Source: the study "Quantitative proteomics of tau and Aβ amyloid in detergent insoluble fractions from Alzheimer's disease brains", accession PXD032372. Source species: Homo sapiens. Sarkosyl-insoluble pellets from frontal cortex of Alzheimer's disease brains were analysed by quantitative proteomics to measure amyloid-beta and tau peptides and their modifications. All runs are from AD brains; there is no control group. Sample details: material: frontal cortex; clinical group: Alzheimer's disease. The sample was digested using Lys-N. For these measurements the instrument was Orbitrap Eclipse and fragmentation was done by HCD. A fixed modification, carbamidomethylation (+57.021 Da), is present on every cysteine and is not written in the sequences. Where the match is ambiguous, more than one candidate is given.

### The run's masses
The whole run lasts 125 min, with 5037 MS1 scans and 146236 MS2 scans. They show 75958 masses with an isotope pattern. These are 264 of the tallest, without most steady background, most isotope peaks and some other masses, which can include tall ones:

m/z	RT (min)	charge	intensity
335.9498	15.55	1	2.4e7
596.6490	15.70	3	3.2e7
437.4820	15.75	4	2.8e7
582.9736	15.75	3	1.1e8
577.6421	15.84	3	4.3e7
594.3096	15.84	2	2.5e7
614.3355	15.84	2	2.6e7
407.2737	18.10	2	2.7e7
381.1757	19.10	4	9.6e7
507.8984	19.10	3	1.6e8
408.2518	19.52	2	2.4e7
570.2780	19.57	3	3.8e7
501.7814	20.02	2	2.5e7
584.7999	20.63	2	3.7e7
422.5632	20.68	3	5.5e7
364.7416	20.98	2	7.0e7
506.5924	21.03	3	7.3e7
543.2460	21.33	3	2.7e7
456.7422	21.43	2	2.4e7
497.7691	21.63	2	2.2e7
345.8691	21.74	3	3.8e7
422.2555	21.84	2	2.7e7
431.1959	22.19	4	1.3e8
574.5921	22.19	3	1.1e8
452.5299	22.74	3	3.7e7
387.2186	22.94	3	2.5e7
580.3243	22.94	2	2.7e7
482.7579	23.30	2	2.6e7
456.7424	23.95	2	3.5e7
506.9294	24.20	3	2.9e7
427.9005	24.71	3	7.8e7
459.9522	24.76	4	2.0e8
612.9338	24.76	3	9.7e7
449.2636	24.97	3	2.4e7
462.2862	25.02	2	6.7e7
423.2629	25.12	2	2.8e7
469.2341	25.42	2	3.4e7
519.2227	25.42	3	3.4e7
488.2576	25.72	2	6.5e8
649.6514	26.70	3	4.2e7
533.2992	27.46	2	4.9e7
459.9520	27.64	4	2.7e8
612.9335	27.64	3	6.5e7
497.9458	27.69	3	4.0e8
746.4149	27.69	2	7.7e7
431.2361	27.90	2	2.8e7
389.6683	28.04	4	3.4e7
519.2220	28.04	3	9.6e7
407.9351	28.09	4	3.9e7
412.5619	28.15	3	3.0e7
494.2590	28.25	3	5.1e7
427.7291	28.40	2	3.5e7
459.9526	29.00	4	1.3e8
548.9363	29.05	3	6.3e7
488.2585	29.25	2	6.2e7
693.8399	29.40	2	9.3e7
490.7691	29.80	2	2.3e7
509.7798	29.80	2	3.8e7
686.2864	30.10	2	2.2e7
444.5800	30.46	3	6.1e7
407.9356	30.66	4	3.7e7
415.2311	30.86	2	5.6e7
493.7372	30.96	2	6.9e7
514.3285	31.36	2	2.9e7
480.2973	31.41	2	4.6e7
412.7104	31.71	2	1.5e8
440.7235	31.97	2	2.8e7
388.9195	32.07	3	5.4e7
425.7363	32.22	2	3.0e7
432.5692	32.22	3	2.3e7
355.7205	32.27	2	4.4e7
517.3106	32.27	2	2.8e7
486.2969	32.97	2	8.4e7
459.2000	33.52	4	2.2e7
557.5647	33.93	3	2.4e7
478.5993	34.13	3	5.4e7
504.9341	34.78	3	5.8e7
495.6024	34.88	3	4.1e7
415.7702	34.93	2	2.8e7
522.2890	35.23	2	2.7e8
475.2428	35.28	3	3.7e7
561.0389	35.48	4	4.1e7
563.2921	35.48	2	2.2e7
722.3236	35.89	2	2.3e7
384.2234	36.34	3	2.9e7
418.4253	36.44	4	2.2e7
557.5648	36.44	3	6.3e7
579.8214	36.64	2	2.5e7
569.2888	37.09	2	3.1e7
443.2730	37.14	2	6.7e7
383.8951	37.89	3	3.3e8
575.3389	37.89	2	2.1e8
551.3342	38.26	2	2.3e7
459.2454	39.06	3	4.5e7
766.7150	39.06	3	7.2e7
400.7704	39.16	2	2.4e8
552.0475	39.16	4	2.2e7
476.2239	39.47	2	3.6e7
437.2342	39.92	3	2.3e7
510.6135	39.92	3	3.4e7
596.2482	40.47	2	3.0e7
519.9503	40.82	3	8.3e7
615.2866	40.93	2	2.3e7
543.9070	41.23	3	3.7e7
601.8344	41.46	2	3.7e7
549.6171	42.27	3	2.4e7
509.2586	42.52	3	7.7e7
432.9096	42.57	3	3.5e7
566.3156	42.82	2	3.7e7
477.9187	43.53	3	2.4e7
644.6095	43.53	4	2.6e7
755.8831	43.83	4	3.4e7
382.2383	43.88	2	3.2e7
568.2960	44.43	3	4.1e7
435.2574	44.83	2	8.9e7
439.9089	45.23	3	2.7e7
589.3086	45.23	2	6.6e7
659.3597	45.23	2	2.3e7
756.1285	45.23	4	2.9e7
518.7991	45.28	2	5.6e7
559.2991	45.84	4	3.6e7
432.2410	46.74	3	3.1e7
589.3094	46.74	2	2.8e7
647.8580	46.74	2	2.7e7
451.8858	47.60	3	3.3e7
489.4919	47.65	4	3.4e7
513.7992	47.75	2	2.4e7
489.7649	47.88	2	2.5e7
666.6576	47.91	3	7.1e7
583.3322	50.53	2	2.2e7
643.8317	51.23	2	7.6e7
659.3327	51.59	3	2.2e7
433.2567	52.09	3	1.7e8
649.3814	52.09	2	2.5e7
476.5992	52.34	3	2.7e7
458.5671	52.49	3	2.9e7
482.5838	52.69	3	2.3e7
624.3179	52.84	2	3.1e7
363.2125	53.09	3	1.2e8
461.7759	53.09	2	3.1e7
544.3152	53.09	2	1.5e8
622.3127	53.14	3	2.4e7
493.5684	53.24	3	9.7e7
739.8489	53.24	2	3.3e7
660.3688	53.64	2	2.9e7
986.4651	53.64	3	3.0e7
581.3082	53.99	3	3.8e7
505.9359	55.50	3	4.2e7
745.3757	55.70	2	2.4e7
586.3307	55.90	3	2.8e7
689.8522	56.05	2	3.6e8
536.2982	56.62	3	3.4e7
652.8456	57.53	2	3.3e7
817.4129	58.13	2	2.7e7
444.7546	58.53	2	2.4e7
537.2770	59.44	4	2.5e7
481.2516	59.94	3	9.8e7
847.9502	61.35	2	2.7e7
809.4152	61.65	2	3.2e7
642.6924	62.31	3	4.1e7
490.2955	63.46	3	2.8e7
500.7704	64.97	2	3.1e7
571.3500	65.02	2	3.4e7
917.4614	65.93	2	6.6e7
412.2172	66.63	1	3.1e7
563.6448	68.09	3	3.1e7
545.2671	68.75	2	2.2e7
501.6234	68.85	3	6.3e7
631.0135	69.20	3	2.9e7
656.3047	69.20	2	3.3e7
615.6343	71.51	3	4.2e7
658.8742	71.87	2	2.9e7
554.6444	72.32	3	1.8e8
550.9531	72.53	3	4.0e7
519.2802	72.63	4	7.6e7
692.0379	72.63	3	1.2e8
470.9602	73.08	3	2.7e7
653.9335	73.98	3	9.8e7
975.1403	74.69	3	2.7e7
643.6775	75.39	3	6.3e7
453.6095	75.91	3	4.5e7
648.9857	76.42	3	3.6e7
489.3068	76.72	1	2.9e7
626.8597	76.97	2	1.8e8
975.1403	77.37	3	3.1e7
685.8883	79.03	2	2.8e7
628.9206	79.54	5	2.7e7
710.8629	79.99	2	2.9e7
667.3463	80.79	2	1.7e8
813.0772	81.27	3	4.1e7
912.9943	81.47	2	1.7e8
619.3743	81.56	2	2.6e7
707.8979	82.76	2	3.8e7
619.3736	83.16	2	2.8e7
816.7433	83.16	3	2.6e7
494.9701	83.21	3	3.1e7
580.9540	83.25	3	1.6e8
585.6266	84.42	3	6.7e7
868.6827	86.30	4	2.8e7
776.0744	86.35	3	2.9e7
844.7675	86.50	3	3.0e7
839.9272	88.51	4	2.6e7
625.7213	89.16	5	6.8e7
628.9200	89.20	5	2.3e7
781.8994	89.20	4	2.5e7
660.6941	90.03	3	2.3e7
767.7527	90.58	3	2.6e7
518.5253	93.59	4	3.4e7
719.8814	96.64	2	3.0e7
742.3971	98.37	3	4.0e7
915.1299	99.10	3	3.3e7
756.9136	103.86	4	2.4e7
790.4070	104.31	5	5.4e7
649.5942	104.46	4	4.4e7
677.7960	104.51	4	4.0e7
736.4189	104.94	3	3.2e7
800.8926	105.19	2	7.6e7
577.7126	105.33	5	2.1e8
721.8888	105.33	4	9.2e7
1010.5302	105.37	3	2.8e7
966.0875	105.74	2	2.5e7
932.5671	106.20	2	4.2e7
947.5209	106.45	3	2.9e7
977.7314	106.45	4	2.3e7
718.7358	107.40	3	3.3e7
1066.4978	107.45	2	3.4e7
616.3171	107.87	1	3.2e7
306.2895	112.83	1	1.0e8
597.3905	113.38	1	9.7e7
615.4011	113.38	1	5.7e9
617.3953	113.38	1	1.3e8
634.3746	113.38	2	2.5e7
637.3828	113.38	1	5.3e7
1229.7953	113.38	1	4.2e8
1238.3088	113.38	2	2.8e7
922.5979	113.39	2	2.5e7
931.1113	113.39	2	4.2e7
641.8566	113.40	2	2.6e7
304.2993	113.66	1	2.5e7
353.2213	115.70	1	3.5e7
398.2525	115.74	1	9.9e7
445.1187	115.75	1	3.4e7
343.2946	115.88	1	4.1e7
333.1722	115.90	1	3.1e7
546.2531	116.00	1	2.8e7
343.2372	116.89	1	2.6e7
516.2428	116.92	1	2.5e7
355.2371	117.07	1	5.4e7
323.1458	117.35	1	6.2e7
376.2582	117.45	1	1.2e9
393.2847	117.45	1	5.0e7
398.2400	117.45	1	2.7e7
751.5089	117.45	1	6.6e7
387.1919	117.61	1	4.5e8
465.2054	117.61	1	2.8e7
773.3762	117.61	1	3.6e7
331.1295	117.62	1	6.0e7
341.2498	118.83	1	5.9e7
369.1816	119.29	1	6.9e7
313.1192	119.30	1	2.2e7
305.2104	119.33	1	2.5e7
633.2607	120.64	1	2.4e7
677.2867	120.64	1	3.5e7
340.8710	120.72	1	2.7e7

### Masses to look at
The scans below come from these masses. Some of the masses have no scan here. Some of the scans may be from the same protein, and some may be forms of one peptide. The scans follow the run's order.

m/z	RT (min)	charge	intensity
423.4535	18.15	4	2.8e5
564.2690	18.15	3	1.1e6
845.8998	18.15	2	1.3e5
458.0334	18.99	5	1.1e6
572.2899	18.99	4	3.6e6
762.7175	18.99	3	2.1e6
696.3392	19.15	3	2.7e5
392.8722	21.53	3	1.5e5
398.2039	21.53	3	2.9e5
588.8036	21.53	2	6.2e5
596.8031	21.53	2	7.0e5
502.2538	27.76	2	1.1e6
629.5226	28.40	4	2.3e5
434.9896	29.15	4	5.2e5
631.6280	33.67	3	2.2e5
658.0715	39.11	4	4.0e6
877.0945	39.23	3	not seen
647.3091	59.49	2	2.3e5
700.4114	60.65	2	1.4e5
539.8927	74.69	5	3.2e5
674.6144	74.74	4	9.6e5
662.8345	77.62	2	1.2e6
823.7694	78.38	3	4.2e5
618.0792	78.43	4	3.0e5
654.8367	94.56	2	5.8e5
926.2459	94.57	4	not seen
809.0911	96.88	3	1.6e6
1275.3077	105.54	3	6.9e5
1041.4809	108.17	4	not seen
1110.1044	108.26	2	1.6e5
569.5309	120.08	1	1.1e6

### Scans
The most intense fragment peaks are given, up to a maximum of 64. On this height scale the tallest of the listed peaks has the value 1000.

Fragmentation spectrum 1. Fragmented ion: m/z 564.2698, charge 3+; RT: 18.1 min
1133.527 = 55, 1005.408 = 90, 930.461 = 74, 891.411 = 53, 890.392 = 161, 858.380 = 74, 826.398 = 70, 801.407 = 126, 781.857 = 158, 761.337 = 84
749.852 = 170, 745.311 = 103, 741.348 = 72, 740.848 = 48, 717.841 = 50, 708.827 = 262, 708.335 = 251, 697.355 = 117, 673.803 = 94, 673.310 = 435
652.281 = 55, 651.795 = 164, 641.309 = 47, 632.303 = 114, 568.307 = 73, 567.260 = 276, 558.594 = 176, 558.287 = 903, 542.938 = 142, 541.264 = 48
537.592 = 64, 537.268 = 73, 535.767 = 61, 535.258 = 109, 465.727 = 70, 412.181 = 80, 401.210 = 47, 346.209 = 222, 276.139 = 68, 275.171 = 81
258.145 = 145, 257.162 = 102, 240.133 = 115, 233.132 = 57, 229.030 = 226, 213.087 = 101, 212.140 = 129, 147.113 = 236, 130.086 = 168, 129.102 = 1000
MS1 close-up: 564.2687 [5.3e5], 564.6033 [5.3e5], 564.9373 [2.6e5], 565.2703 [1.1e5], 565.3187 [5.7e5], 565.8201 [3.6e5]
Identified fragments: 129.102 [y1-H2O+]; 130.086 [y1-NH3+]; 147.113 [y1+]; 212.140 [b2-CH4SO+]; 213.087 [DP internal]; 257.162 [y2-H2O+]; 258.145 [y2-NH3+]; 275.171 [y2+]; 276.139 [b2+]; 346.209 [y3+]; 401.210 [y7++]; 412.181 [PDAQ internal]; 465.727 [y8++]; 541.264 [y5-NH3+]; 542.938 [p-CH4SO+++]; 558.287 [y5+]; 558.594 [p-NH3+++]; 567.260 [b10++]; 568.307 [b6-CH4SO+]; 632.303 [b6+]; 651.795 [y12++]; 673.310 [y6+]; 697.355 [b7-CH4SO+]; 708.335 [y13++]; 708.827 [b13++]; 749.852 [y14-CH4SO++]; 761.337 [b7+]; 781.857 [y14++]; 801.407 [y7+]; 826.398 [b8-CH4SO+]; 890.392 [b8+]; 930.461 [y8+]; 1133.527 [b10+]
Peptide call: KM[Oxidation]LGGEEEKDPDAQK - high
From: Complexin-2 (CPLX2, Q6PUV4)

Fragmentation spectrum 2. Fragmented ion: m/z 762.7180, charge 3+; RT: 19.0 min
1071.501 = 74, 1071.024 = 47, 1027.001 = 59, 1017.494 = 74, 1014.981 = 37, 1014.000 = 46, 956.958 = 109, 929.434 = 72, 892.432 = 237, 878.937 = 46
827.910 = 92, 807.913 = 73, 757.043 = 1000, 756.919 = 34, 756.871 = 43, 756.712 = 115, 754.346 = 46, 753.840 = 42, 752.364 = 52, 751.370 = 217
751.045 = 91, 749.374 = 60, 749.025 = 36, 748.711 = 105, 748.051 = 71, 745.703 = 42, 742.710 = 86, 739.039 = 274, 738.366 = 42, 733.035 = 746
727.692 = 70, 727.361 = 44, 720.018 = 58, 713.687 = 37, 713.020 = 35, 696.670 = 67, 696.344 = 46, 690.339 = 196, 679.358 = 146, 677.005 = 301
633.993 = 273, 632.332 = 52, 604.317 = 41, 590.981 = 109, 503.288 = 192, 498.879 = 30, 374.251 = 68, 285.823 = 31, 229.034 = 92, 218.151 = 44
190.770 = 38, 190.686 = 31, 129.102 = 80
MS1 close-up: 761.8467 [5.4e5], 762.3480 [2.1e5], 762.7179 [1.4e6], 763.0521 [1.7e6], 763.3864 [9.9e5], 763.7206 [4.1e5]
Identified fragments: 218.151 [y2+]; 374.251 [y3+]; 503.288 [y4+]; 632.332 [y5+]; 633.993 [y15+++]; 677.005 [y16+++]; 679.358 [y11++]; 720.018 [y17+++]; 756.712 [p-H2O+++]; 757.043 [p-NH3+++]; 807.913 [y13++]; 827.910 [b13++]; 892.432 [b14++]; 929.434 [b7+]; 956.958 [b15++]; 1017.494 [y8+]; 1071.024 [y17-NH3++]
Peptide call: KEEERQEALRQQEEERKA - fairly high
From: Complexin-2 (CPLX2, Q6PUV4)

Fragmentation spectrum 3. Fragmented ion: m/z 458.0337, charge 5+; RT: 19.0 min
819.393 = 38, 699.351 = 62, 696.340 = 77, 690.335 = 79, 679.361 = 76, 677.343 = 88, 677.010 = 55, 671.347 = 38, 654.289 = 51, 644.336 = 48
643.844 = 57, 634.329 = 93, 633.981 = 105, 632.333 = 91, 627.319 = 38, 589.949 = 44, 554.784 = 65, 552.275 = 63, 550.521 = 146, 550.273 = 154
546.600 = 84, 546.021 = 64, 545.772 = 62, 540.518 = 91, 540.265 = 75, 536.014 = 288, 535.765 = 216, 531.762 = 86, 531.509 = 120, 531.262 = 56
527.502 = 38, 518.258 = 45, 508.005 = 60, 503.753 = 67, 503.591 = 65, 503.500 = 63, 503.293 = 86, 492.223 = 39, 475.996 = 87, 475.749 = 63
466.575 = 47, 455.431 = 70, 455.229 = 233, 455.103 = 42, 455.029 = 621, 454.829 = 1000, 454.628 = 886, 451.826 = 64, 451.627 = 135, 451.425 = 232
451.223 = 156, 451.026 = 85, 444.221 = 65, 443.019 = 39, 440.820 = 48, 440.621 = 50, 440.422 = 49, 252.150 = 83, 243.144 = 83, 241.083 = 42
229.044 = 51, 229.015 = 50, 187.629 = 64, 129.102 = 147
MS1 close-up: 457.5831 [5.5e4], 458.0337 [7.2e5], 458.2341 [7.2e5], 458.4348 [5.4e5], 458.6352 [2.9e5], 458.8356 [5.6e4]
The same neutral mass as scan 2, in a different charge state and at about the same time. The peaks in common include scan 2's y4+, y5+, y11++ and y16+++.
Identified fragments: 187.629 [y3++]; 243.144 [y4-H2O++]; 252.150 [y4++]; 454.628 [p-NH3^5]; 454.829 [p-NH3^5 isotope]; 455.029 [p-NH3^5 2nd isotope]; 455.229 [p-NH3^5 3rd isotope]; 466.575 [b11+++]; 492.223 [b8-NH3++]; 503.293 [y4+]; 552.275 [b13+++]; 632.333 [y5+]; 643.844 [y10++]; 677.010 [y16+++]; 677.343 [y16+++ isotope]; 679.361 [y11++]; 690.335 [b16+++]; 699.351 [b11++]; 819.393 [b13-NH3++]
Peptide call: KEEERQEALRQQEEERKA - high
From: Complexin-2 (CPLX2, Q6PUV4)

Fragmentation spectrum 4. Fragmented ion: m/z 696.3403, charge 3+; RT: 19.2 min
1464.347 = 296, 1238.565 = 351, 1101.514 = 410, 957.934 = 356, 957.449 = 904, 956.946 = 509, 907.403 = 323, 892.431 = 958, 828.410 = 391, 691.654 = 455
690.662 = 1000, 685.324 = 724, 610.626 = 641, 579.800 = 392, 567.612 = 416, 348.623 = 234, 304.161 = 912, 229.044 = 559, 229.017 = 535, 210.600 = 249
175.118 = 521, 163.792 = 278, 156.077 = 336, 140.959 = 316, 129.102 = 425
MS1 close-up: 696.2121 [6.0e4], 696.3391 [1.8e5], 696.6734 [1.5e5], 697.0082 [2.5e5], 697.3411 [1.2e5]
Against scan 3, this peptide measures about 199.13 Da lighter. Shifted by that mass, divided by the ion's charge: that scan's y4+ to 304.161 (y2+ here), y11++ to 579.800 (y9++ here), y16+++ to 610.626 (y14+++ here).
Identified fragments: 175.118 [y1+]; 304.161 [y2+]; 567.612 [y13+++]; 579.800 [y9++]; 610.626 [y14+++]; 690.662 [p-NH3+++]; 892.431 [b14++]; 956.946 [b15++]; 957.449 [y7-NH3+]
Peptide call: KEEERQEALRQQEEER - low
From: Complexin-2 (CPLX2, Q6PUV4), if the peptide is right

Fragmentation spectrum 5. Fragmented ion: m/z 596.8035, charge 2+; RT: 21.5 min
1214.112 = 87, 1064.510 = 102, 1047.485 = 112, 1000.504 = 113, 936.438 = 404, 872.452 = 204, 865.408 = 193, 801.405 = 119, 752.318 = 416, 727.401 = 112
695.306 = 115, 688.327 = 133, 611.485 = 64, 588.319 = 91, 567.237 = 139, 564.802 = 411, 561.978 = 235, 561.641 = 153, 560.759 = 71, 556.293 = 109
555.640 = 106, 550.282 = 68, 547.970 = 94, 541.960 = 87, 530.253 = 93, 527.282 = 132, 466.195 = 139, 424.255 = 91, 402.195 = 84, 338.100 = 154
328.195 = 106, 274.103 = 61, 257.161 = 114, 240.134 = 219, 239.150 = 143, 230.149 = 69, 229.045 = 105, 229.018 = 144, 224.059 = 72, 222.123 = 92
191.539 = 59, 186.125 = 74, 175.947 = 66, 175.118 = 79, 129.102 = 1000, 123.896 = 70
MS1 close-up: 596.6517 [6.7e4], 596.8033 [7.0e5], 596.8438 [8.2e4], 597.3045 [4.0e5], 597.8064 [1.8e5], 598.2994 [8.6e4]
Identified fragments: 239.150 [b2-H2O+]; 240.134 [b2-NH3+]; 257.161 [b2+]; 274.103 [y3-CH4SO+]; 328.195 [b3+]; 338.100 [y3+]; 402.195 [y4-CH4SO+]; 424.255 [b4-NH3+]; 466.195 [y4+]; 550.282 [b11-H2O++]; 564.802 [p-CH4SO++]; 567.237 [y5+]; 688.327 [y8-CH4SO+]; 695.306 [y7+]; 727.401 [b8+]; 752.318 [y8+]; 801.405 [y9-CH4SO+]; 865.408 [y9+]; 936.438 [y10+]; 1000.504 [y11-CH4SO+]; 1047.485 [y11-NH3+]; 1064.510 [y11+]
Peptide call: KQALGGATKDM[Oxidation]G - high
From: Complexin-2 (CPLX2, Q6PUV4) (or a close relative)

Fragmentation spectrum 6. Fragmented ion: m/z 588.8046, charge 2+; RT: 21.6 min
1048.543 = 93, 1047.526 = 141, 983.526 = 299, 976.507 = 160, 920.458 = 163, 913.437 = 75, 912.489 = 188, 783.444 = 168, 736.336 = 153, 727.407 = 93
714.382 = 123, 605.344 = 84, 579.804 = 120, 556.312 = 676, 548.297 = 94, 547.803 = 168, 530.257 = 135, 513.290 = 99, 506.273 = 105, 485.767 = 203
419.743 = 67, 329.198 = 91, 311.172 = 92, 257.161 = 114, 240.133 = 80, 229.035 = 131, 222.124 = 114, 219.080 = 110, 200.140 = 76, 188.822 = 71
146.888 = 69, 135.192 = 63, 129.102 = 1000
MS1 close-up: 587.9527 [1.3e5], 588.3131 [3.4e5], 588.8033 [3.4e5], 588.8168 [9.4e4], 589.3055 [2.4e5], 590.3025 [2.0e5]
Compared with scan 5, this peptide measures about 16.00 Da lighter. Recurring here: that scan's b2+ and b8+. Moved by the same mass: that scan's y8+ to 736.336, y10+ to 920.458.
Identified fragments: 240.133 [b2-NH3+]; 257.161 [b2+]; 311.172 [b3-NH3+]; 419.743 [b9-NH3++]; 485.767 [b10++]; 579.804 [p-H2O++]; 727.407 [b8+]; 736.336 [y8+]; 920.458 [y10+]
Peptide call: KQALGGATKDMG - fairly high
From: Complexin-2 (CPLX2, Q6PUV4) (or a close relative)

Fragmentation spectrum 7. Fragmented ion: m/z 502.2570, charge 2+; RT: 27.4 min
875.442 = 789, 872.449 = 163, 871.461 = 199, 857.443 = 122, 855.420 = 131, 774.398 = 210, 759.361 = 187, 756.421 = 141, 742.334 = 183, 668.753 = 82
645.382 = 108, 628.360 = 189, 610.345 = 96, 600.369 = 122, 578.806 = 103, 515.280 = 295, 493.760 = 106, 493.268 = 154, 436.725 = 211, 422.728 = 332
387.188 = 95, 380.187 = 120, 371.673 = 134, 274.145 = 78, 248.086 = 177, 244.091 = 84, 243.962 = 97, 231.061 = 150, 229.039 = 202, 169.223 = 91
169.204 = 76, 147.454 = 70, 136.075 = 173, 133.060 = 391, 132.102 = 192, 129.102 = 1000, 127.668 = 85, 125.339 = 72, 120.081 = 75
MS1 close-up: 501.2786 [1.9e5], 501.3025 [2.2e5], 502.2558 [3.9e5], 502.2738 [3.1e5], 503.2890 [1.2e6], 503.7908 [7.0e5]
Identified fragments: 133.060 [y1+]; 231.061 [y2-NH3+]; 248.086 [y2+]; 387.188 [IGTD internal]; 515.280 [b5+]; 600.369 [a6+]; 610.345 [b6-H2O+]; 628.360 [b6+]; 756.421 [b7+]; 871.461 [b8+]
Peptide call: KIGTDIQDN - high
From: Farnesyl pyrophosphate synthase (FDPS, P14324)

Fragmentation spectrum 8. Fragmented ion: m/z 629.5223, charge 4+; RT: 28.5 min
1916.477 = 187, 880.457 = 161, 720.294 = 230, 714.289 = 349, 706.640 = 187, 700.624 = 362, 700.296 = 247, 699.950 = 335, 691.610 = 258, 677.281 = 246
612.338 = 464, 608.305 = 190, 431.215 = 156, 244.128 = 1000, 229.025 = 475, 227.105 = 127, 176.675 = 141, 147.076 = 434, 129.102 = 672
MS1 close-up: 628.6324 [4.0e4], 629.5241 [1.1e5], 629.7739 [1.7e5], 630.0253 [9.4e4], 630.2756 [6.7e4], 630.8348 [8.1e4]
Identified fragments: nothing assigned
Peptide call: no confident match

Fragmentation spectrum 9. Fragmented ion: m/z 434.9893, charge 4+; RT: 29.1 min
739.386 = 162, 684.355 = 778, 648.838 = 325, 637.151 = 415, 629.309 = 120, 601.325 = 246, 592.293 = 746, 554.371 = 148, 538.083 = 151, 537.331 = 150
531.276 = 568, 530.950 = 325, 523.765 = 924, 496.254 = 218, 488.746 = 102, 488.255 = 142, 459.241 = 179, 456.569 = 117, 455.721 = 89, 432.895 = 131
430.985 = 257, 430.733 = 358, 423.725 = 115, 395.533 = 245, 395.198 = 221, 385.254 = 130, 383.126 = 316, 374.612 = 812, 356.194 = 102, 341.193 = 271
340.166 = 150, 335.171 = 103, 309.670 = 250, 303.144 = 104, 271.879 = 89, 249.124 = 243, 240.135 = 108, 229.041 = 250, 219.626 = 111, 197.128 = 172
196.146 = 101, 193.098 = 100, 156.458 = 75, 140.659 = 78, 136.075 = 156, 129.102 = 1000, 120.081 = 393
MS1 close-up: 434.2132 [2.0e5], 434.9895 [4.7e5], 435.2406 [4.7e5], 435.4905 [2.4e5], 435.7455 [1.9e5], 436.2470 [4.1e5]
Identified fragments: 120.081 [b2-H2O++]; 240.135 [b2-NH3+]; 309.670 [y5++]; 395.198 [y10+++]; 395.533 [y10+++ isotope]; 423.725 [y7++]; 430.733 [p-NH3++++]; 430.985 [p-NH3++++ isotope]; 432.895 [y11+++]; 456.569 [y12+++]; 523.765 [y9++]; 554.371 [b5+]; 592.293 [y10++]; 648.838 [y11++]; 684.355 [y12++]
Peptide call: KQIALHAELDRRASE - high
From: DCC-interacting protein 13-alpha (APPL1, Q9UKG1)

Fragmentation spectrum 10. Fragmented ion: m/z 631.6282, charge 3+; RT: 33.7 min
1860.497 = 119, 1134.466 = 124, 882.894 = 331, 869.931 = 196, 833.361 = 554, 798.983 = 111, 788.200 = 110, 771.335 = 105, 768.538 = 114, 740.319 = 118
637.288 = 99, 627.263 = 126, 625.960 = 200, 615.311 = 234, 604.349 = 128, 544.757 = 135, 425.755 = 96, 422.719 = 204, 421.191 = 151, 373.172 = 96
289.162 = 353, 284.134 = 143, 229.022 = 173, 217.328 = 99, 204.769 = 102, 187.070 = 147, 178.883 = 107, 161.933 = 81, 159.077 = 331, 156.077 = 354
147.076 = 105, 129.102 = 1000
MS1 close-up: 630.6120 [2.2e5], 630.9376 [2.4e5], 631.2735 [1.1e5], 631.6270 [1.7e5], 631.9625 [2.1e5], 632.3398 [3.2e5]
Identified fragments: 289.162 [y2+]; 422.719 [y7++]; 544.757 [y9++]; 625.960 [p-NH3+++]; 740.319 [y12++]; 833.361 [y14++]; 882.894 [y15++]
Peptide call: KVGEEFDEDNRGLDNR - fairly high
From: Retinoid-binding protein 7 (RBP7, Q96R05)

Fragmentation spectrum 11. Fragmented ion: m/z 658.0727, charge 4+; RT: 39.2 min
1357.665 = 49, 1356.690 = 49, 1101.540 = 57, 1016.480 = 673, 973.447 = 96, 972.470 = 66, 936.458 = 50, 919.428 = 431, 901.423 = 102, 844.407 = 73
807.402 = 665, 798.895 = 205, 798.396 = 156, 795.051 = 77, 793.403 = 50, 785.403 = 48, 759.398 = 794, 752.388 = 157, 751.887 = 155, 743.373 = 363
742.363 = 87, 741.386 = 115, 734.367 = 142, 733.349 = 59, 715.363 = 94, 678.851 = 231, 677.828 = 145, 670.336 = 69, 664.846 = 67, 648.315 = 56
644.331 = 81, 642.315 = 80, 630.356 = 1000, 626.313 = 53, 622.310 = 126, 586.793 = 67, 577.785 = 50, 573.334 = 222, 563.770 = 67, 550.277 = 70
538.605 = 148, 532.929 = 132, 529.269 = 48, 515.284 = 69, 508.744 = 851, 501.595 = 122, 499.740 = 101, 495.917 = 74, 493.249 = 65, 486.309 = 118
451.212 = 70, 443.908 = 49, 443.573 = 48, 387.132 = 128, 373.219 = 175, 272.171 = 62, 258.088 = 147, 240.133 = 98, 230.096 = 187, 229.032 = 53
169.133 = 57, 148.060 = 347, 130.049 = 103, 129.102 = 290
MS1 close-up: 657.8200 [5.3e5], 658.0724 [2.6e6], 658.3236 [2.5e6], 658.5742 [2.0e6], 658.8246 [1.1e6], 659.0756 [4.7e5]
Identified fragments: 230.096 [PC-CO internal]; 240.133 [b2-H2O+]; 258.088 [PC internal]; 272.171 [y2+]; 373.219 [y3+]; 387.132 [PCE internal]; 451.212 [y8-H2O++]; 495.917 [b13+++]; 499.740 [y9-H2O++]; 508.744 [y9++]; 515.284 [b4+]; 538.605 [b14+++]; 563.770 [y10-H2O++]; 573.334 [y5+]; 577.785 [b10-H2O++]; 586.793 [b10++]; 622.310 [b11++]; 626.313 [b5-H2O+]; 630.356 [y6+]; 670.336 [b12-NH3++]; 678.851 [b12++]; 715.363 [b6+]; 734.367 [b13-H2O++]; 741.386 [y7-H2O+]; 743.373 [b13++]; 759.398 [y7+]; 798.396 [b14-H2O++]; 798.895 [b14-NH3++]; 807.402 [b14++]; 844.407 [b7+]; 901.423 [y8-H2O+]; 919.428 [y8+]; 973.447 [b8+]; 1016.480 [y9+]; 1101.540 [b9+]; 1356.690 [b12+]
Peptide call: KEEKEAEEKAALEQPCEGSLTRP - high
From: Complexin-2 (CPLX2, Q6PUV4)

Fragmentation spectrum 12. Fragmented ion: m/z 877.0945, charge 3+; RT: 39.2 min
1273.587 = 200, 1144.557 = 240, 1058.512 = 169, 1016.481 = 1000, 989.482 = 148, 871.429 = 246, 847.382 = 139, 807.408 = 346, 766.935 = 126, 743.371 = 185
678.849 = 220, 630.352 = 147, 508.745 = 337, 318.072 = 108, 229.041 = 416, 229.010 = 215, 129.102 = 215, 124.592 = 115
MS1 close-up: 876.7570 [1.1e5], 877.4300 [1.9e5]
The same neutral mass as scan 11, at another charge and at about the same time. Recurring here: that scan's b12++, b13++, b14++, y6+, y9+ and y9++.
Identified fragments: 508.745 [y9++]; 630.352 [y6+]; 678.849 [b12++]; 743.371 [b13++]; 807.408 [b14++]; 871.429 [p-NH3+++]; 1016.481 [y9+]; 1144.557 [y10+]; 1273.587 [y11+]
Peptide call: KEEKEAEEKAALEQPCEGSLTRP - low
From: Complexin-2 (CPLX2, Q6PUV4), if the peptide is right

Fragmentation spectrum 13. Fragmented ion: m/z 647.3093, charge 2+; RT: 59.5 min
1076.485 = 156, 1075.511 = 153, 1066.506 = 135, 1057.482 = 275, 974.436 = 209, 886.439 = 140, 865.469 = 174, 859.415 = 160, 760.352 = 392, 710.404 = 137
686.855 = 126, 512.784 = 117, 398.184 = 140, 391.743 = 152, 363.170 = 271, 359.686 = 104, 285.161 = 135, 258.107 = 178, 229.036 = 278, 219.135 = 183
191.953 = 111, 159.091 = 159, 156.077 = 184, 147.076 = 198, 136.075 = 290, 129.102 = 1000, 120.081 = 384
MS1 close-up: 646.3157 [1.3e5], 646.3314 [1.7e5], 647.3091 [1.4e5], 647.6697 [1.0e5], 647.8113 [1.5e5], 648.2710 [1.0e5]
Identified fragments: 159.091 [immonium W]; 219.135 [y2+]; 363.170 [b3+]; 398.184 [PWN internal]; 760.352 [b6+]; 859.415 [b7+]; 974.436 [b8+]; 1057.482 [b9-H2O+]
Peptide call: KSM[Oxidation]PWNVDTLS - high
From: Hsp90 co-chaperone Cdc37 (CDC37, Q16543)

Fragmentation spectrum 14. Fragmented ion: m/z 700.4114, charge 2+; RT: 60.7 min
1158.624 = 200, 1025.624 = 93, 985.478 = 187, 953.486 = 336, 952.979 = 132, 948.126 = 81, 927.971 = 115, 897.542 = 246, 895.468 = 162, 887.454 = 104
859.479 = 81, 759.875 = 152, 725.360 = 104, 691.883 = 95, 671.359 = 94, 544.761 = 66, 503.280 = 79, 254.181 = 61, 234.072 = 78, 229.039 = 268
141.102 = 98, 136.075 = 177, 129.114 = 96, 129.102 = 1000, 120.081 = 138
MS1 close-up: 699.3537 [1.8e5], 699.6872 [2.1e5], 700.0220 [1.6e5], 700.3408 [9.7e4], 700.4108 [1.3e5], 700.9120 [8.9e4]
Identified fragments: 503.280 [y4+]; 859.479 [y8+]; 1025.624 [b10+]; 1158.624 [y11+]
Peptide call: KIGLETVGVKINE - fairly high
From: Thioredoxin reductase 1, cytoplasmic (TXNRD1, Q16881)

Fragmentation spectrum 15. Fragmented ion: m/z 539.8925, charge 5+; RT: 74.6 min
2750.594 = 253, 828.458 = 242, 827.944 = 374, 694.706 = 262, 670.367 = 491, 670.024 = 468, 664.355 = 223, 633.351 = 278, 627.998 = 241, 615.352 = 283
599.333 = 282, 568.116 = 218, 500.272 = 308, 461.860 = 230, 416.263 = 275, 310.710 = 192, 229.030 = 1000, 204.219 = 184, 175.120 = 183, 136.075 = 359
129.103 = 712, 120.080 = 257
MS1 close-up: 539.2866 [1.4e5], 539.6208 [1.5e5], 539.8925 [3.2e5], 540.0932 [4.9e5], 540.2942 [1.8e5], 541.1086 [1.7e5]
Identified fragments: 175.120 [y1+]; 416.263 [y3+]; 500.272 [b4+]; 599.333 [b5+]; 615.352 [y5+]; 670.367 [b6+]; 827.944 [y14++]
Peptide call: KELEVAEGGKAELERLQAEAQQLR - fairly high
From: Hsp90 co-chaperone Cdc37 (CDC37, Q16543)

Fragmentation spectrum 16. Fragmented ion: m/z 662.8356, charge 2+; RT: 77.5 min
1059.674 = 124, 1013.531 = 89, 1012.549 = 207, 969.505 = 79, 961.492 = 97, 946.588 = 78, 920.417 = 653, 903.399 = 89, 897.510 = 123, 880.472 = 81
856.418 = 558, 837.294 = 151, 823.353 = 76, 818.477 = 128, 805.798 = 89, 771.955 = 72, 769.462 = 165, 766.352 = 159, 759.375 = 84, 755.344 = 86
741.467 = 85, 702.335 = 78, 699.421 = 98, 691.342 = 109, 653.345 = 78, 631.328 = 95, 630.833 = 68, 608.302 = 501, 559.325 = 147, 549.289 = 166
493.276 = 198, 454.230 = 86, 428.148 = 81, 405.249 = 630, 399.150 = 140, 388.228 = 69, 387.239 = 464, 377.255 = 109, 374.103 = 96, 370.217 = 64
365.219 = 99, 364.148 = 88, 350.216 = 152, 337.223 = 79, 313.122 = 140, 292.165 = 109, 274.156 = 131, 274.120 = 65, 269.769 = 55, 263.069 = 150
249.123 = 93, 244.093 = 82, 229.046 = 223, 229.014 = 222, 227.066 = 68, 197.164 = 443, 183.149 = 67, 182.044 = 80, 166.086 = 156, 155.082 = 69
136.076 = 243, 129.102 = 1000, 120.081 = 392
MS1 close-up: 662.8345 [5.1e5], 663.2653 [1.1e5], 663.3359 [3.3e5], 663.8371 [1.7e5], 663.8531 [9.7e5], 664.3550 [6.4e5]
Identified fragments: 120.081 [immonium F]; 136.076 [immonium Y]; 166.086 [y1+]; 249.123 [y2-CH4SO+]; 274.156 [b2-H2O+]; 292.165 [b2+]; 313.122 [y2+]; 364.148 [y3-CH4SO+]; 365.219 [LPGP internal]; 377.255 [a3+]; 387.239 [b3-H2O+]; 388.228 [b3-NH3+]; 405.249 [b3+]; 428.148 [y3+]; 454.230 [PLQD internal]; 493.276 [PGPLQ internal]; 559.325 [b5+]; 608.302 [PGPLQD internal]; 630.833 [p-CH4SO++]; 741.467 [a7+]; 766.352 [y6+]; 769.462 [b7+]; 856.418 [y8-CH4SO+]; 897.510 [b8+]; 903.399 [y8-NH3+]; 920.417 [y8+]; 969.505 [y9-CH4SO+]; 1012.549 [b9+]
Peptide call: KYLPGPLQDM[Oxidation]F - high
From: Complexin-2 (CPLX2, Q6PUV4)

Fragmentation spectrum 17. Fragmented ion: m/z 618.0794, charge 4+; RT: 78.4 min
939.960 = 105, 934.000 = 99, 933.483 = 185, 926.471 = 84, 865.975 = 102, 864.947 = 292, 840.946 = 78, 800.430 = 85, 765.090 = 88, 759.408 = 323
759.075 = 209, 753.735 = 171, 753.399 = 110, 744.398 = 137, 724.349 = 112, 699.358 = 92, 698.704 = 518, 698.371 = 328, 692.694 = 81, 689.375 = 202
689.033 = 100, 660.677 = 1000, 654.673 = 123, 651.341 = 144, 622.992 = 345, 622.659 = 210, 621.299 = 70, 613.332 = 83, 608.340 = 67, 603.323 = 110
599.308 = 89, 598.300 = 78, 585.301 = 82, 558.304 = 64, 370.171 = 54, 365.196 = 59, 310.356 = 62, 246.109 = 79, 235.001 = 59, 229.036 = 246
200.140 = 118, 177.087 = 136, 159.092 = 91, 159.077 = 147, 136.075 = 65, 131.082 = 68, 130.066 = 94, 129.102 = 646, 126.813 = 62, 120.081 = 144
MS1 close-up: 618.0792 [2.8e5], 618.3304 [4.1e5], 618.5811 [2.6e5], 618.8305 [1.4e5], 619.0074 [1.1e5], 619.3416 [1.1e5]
Identified fragments: 159.077 [y2-H2O+]; 177.087 [y2+]; 200.140 [b2+]; 246.109 [y3-H2O+]; 622.659 [b18+++]; 622.992 [b18+++ isotope]; 660.677 [b19+++]; 698.371 [b20+++]; 698.704 [b20+++ isotope]; 724.349 [y7-NH3+]; 765.090 [b22+++]; 800.430 [b16++]; 864.947 [b17++]; 933.483 [b18++]
Peptide call: KATTADGSSILDRAVIEHNLLSAS - fairly high
From: COP9 signalosome complex subunit 4 (COPS4, Q9BT78)

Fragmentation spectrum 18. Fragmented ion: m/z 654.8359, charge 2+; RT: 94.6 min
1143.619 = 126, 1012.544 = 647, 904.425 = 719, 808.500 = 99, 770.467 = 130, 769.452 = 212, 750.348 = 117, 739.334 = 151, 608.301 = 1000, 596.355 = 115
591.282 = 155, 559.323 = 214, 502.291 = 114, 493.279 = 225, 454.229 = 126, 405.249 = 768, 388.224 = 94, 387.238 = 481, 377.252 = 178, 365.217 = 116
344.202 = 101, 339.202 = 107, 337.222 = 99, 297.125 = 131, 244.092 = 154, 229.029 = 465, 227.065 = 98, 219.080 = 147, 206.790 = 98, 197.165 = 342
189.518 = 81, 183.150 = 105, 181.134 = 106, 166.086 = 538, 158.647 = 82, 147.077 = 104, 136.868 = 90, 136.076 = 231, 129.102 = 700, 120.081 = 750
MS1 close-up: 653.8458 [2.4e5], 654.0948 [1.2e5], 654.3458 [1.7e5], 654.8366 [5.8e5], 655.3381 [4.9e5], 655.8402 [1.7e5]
Compared with scan 16, the neutral mass is about 16.00 Da lighter. Recurring here: that scan's b3+, b5+, b7+, b9+ and y1+. Moved by the same mass: scan 16's y2+ to 297.125, y6+ to 750.348, y8+ to 904.425.
Identified fragments: 120.081 [immonium F]; 136.076 [immonium Y]; 166.086 [y1+]; 244.092 [QD internal]; 297.125 [y2+]; 339.202 [PLQ internal]; 365.217 [LPGP internal]; 377.252 [a3+]; 387.238 [b3-H2O+]; 388.224 [b3-NH3+]; 405.249 [b3+]; 454.229 [PLQD internal]; 493.279 [PGPLQ internal]; 559.323 [b5+]; 608.301 [PGPLQD internal]; 750.348 [y6+]; 769.452 [b7+]; 904.425 [y8+]; 1012.544 [b9+]
Peptide call: KYLPGPLQDMF - high
From: Complexin-2 (CPLX2, Q6PUV4)

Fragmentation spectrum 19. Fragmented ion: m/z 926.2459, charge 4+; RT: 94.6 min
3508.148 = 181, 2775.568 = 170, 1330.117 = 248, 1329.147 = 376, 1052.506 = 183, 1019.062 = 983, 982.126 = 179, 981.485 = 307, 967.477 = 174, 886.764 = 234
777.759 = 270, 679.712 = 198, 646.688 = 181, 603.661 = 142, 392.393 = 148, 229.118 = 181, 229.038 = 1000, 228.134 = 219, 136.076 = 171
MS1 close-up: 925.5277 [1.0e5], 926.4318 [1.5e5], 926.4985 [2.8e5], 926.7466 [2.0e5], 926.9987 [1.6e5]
Identified fragments: nothing assigned
Peptide call: no reliable match

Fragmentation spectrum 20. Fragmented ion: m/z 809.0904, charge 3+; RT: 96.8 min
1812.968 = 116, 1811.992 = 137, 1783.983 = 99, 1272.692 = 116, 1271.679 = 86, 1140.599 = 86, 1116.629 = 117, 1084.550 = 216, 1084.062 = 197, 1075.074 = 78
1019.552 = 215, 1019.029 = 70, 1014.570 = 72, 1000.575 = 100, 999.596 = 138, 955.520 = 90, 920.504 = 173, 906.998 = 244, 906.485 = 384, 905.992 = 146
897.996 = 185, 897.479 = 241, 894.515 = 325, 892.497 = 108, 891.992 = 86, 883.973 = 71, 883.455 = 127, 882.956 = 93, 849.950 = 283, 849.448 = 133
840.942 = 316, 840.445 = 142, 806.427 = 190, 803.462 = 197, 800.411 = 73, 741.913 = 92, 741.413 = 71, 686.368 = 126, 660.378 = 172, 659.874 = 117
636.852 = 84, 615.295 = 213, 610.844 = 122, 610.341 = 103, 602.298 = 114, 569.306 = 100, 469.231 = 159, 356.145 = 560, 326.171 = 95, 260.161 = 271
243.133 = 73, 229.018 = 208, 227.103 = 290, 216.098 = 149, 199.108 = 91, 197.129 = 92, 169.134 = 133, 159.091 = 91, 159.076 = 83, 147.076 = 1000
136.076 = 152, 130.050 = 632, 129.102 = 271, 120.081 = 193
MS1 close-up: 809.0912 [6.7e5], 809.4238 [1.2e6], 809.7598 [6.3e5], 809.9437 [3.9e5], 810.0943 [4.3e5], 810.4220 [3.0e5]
Identified fragments: 130.050 [y1-NH3+]; 136.076 [immonium Y]; 147.076 [y1+]; 243.133 [y2-NH3+]; 260.161 [y2+]; 326.171 [LDP internal]; 356.145 [PEE internal]; 469.231 [LPEE internal]; 610.341 [b12++]; 610.844 [b12++ isotope]; 615.295 [y5+]; 659.874 [b13++]; 660.378 [b13++ isotope]; 741.413 [b14++]; 741.913 [b14++ isotope]; 840.445 [b16-H2O++]; 840.942 [b16-NH3++]; 849.448 [b16++]; 894.515 [b9+]; 897.479 [b17-NH3++]; 905.992 [b17++]; 1019.029 [b19++]
Peptide call: KRLGPGGLDPVEVYESLPEELQ - fairly high
From: Hsp90 co-chaperone Cdc37 (CDC37, Q16543)

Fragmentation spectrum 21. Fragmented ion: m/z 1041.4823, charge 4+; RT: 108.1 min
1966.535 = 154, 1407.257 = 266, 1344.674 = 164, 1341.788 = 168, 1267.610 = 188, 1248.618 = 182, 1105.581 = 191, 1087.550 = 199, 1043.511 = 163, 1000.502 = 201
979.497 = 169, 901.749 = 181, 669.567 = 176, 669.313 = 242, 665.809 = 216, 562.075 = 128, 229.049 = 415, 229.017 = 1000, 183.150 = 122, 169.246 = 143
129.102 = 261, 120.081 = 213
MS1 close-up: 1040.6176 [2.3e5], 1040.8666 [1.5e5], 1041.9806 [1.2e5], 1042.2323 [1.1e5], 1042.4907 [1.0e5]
Identified fragments: nothing assigned
Peptide call: not identified

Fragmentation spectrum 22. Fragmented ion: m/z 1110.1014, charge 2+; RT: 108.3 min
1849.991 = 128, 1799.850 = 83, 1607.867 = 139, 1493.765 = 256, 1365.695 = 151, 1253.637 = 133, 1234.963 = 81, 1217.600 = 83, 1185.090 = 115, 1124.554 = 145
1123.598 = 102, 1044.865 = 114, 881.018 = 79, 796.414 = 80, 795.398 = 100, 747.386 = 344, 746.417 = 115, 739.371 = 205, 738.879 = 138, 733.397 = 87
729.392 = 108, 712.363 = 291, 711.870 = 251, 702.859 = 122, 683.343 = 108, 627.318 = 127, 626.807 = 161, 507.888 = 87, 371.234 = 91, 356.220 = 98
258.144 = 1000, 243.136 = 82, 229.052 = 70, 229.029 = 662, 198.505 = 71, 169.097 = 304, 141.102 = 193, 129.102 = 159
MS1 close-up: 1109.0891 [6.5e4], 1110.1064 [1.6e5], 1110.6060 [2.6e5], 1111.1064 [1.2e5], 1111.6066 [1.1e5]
Identified fragments: 141.102 [PA-CO internal]; 169.097 [PA internal]; 258.144 [y3+]; 356.220 [LLE internal]; 371.234 [y4+]; 626.807 [b10++]; 683.343 [b11++]; 702.859 [b12-H2O++]; 711.870 [b12++]; 729.392 [b6-NH3+]; 738.879 [b13-NH3++]; 746.417 [b6+]; 747.386 [b13++]; 1123.598 [b9+]; 1365.695 [b11+]; 1493.765 [b13+]
Peptide call: KLYNNITFEELGALLEIPAA - fairly high
From: COP9 signalosome complex subunit 4 (COPS4, Q9BT78)

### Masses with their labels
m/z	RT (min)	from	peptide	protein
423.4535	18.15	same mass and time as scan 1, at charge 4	KM[Oxidation]LGGEEEKDPDAQK	CPLX2
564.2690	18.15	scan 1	KM[Oxidation]LGGEEEKDPDAQK	CPLX2
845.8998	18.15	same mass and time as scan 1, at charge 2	KM[Oxidation]LGGEEEKDPDAQK	CPLX2
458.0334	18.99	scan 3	KEEERQEALRQQEEERKA	CPLX2
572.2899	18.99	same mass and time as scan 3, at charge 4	KEEERQEALRQQEEERKA	CPLX2
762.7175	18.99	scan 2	KEEERQEALRQQEEERKA	CPLX2
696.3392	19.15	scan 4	KEEERQEALRQQEEER (uncertain)	CPLX2, if the peptide is right
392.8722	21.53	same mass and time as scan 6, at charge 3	KQALGGATKDMG	CPLX2 (or a close relative)
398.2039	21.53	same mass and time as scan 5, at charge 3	KQALGGATKDM[Oxidation]G	CPLX2 (or a close relative)
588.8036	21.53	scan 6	KQALGGATKDMG	CPLX2 (or a close relative)
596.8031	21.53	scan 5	KQALGGATKDM[Oxidation]G	CPLX2 (or a close relative)
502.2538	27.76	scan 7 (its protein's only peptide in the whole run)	KIGTDIQDN	FDPS (rests on one peptide)
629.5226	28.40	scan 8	no label	-
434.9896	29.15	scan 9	KQIALHAELDRRASE	APPL1
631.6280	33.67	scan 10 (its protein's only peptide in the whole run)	KVGEEFDEDNRGLDNR	RBP7 (rests on one peptide)
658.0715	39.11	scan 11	KEEKEAEEKAALEQPCEGSLTRP	CPLX2
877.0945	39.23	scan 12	KEEKEAEEKAALEQPCEGSLTRP (uncertain)	CPLX2, if the peptide is right
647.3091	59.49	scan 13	KSM[Oxidation]PWNVDTLS	CDC37
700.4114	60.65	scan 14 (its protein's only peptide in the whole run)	KIGLETVGVKINE	TXNRD1 (rests on one peptide)
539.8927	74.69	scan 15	KELEVAEGGKAELERLQAEAQQLR	CDC37
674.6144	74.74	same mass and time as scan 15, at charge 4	KELEVAEGGKAELERLQAEAQQLR	CDC37
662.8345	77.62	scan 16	KYLPGPLQDM[Oxidation]F	CPLX2
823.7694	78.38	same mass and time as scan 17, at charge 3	KATTADGSSILDRAVIEHNLLSAS	COPS4
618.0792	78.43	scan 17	KATTADGSSILDRAVIEHNLLSAS	COPS4
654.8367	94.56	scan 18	KYLPGPLQDMF	CPLX2
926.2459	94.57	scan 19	no label	-
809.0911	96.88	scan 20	KRLGPGGLDPVEVYESLPEELQ	CDC37
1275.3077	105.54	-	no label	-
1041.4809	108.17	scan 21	no label	-
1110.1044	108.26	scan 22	KLYNNITFEELGALLEIPAA	COPS4
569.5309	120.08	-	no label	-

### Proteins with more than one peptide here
- Scans 1, 2, 3, 5, 6, 11, 16 and 18: 5 peptides of Complexin-2 (CPLX2, Q6PUV4). These scans cover residues 6-50, 75-97 and 122-132 of its 134 residues. 1 of the peptides could also come from a close relative. Scans 4 and 12 may belong here too.
- Scans 13, 15 and 20: 3 peptides of Hsp90 co-chaperone Cdc37 (CDC37, Q16543). These scans cover residues 69-92, 110-120 and 285-306 of its 378 residues.
- Scans 17 and 22: 2 peptides of COP9 signalosome complex subunit 4 (COPS4, Q9BT78). These scans cover residues 290-333 of its 406 residues.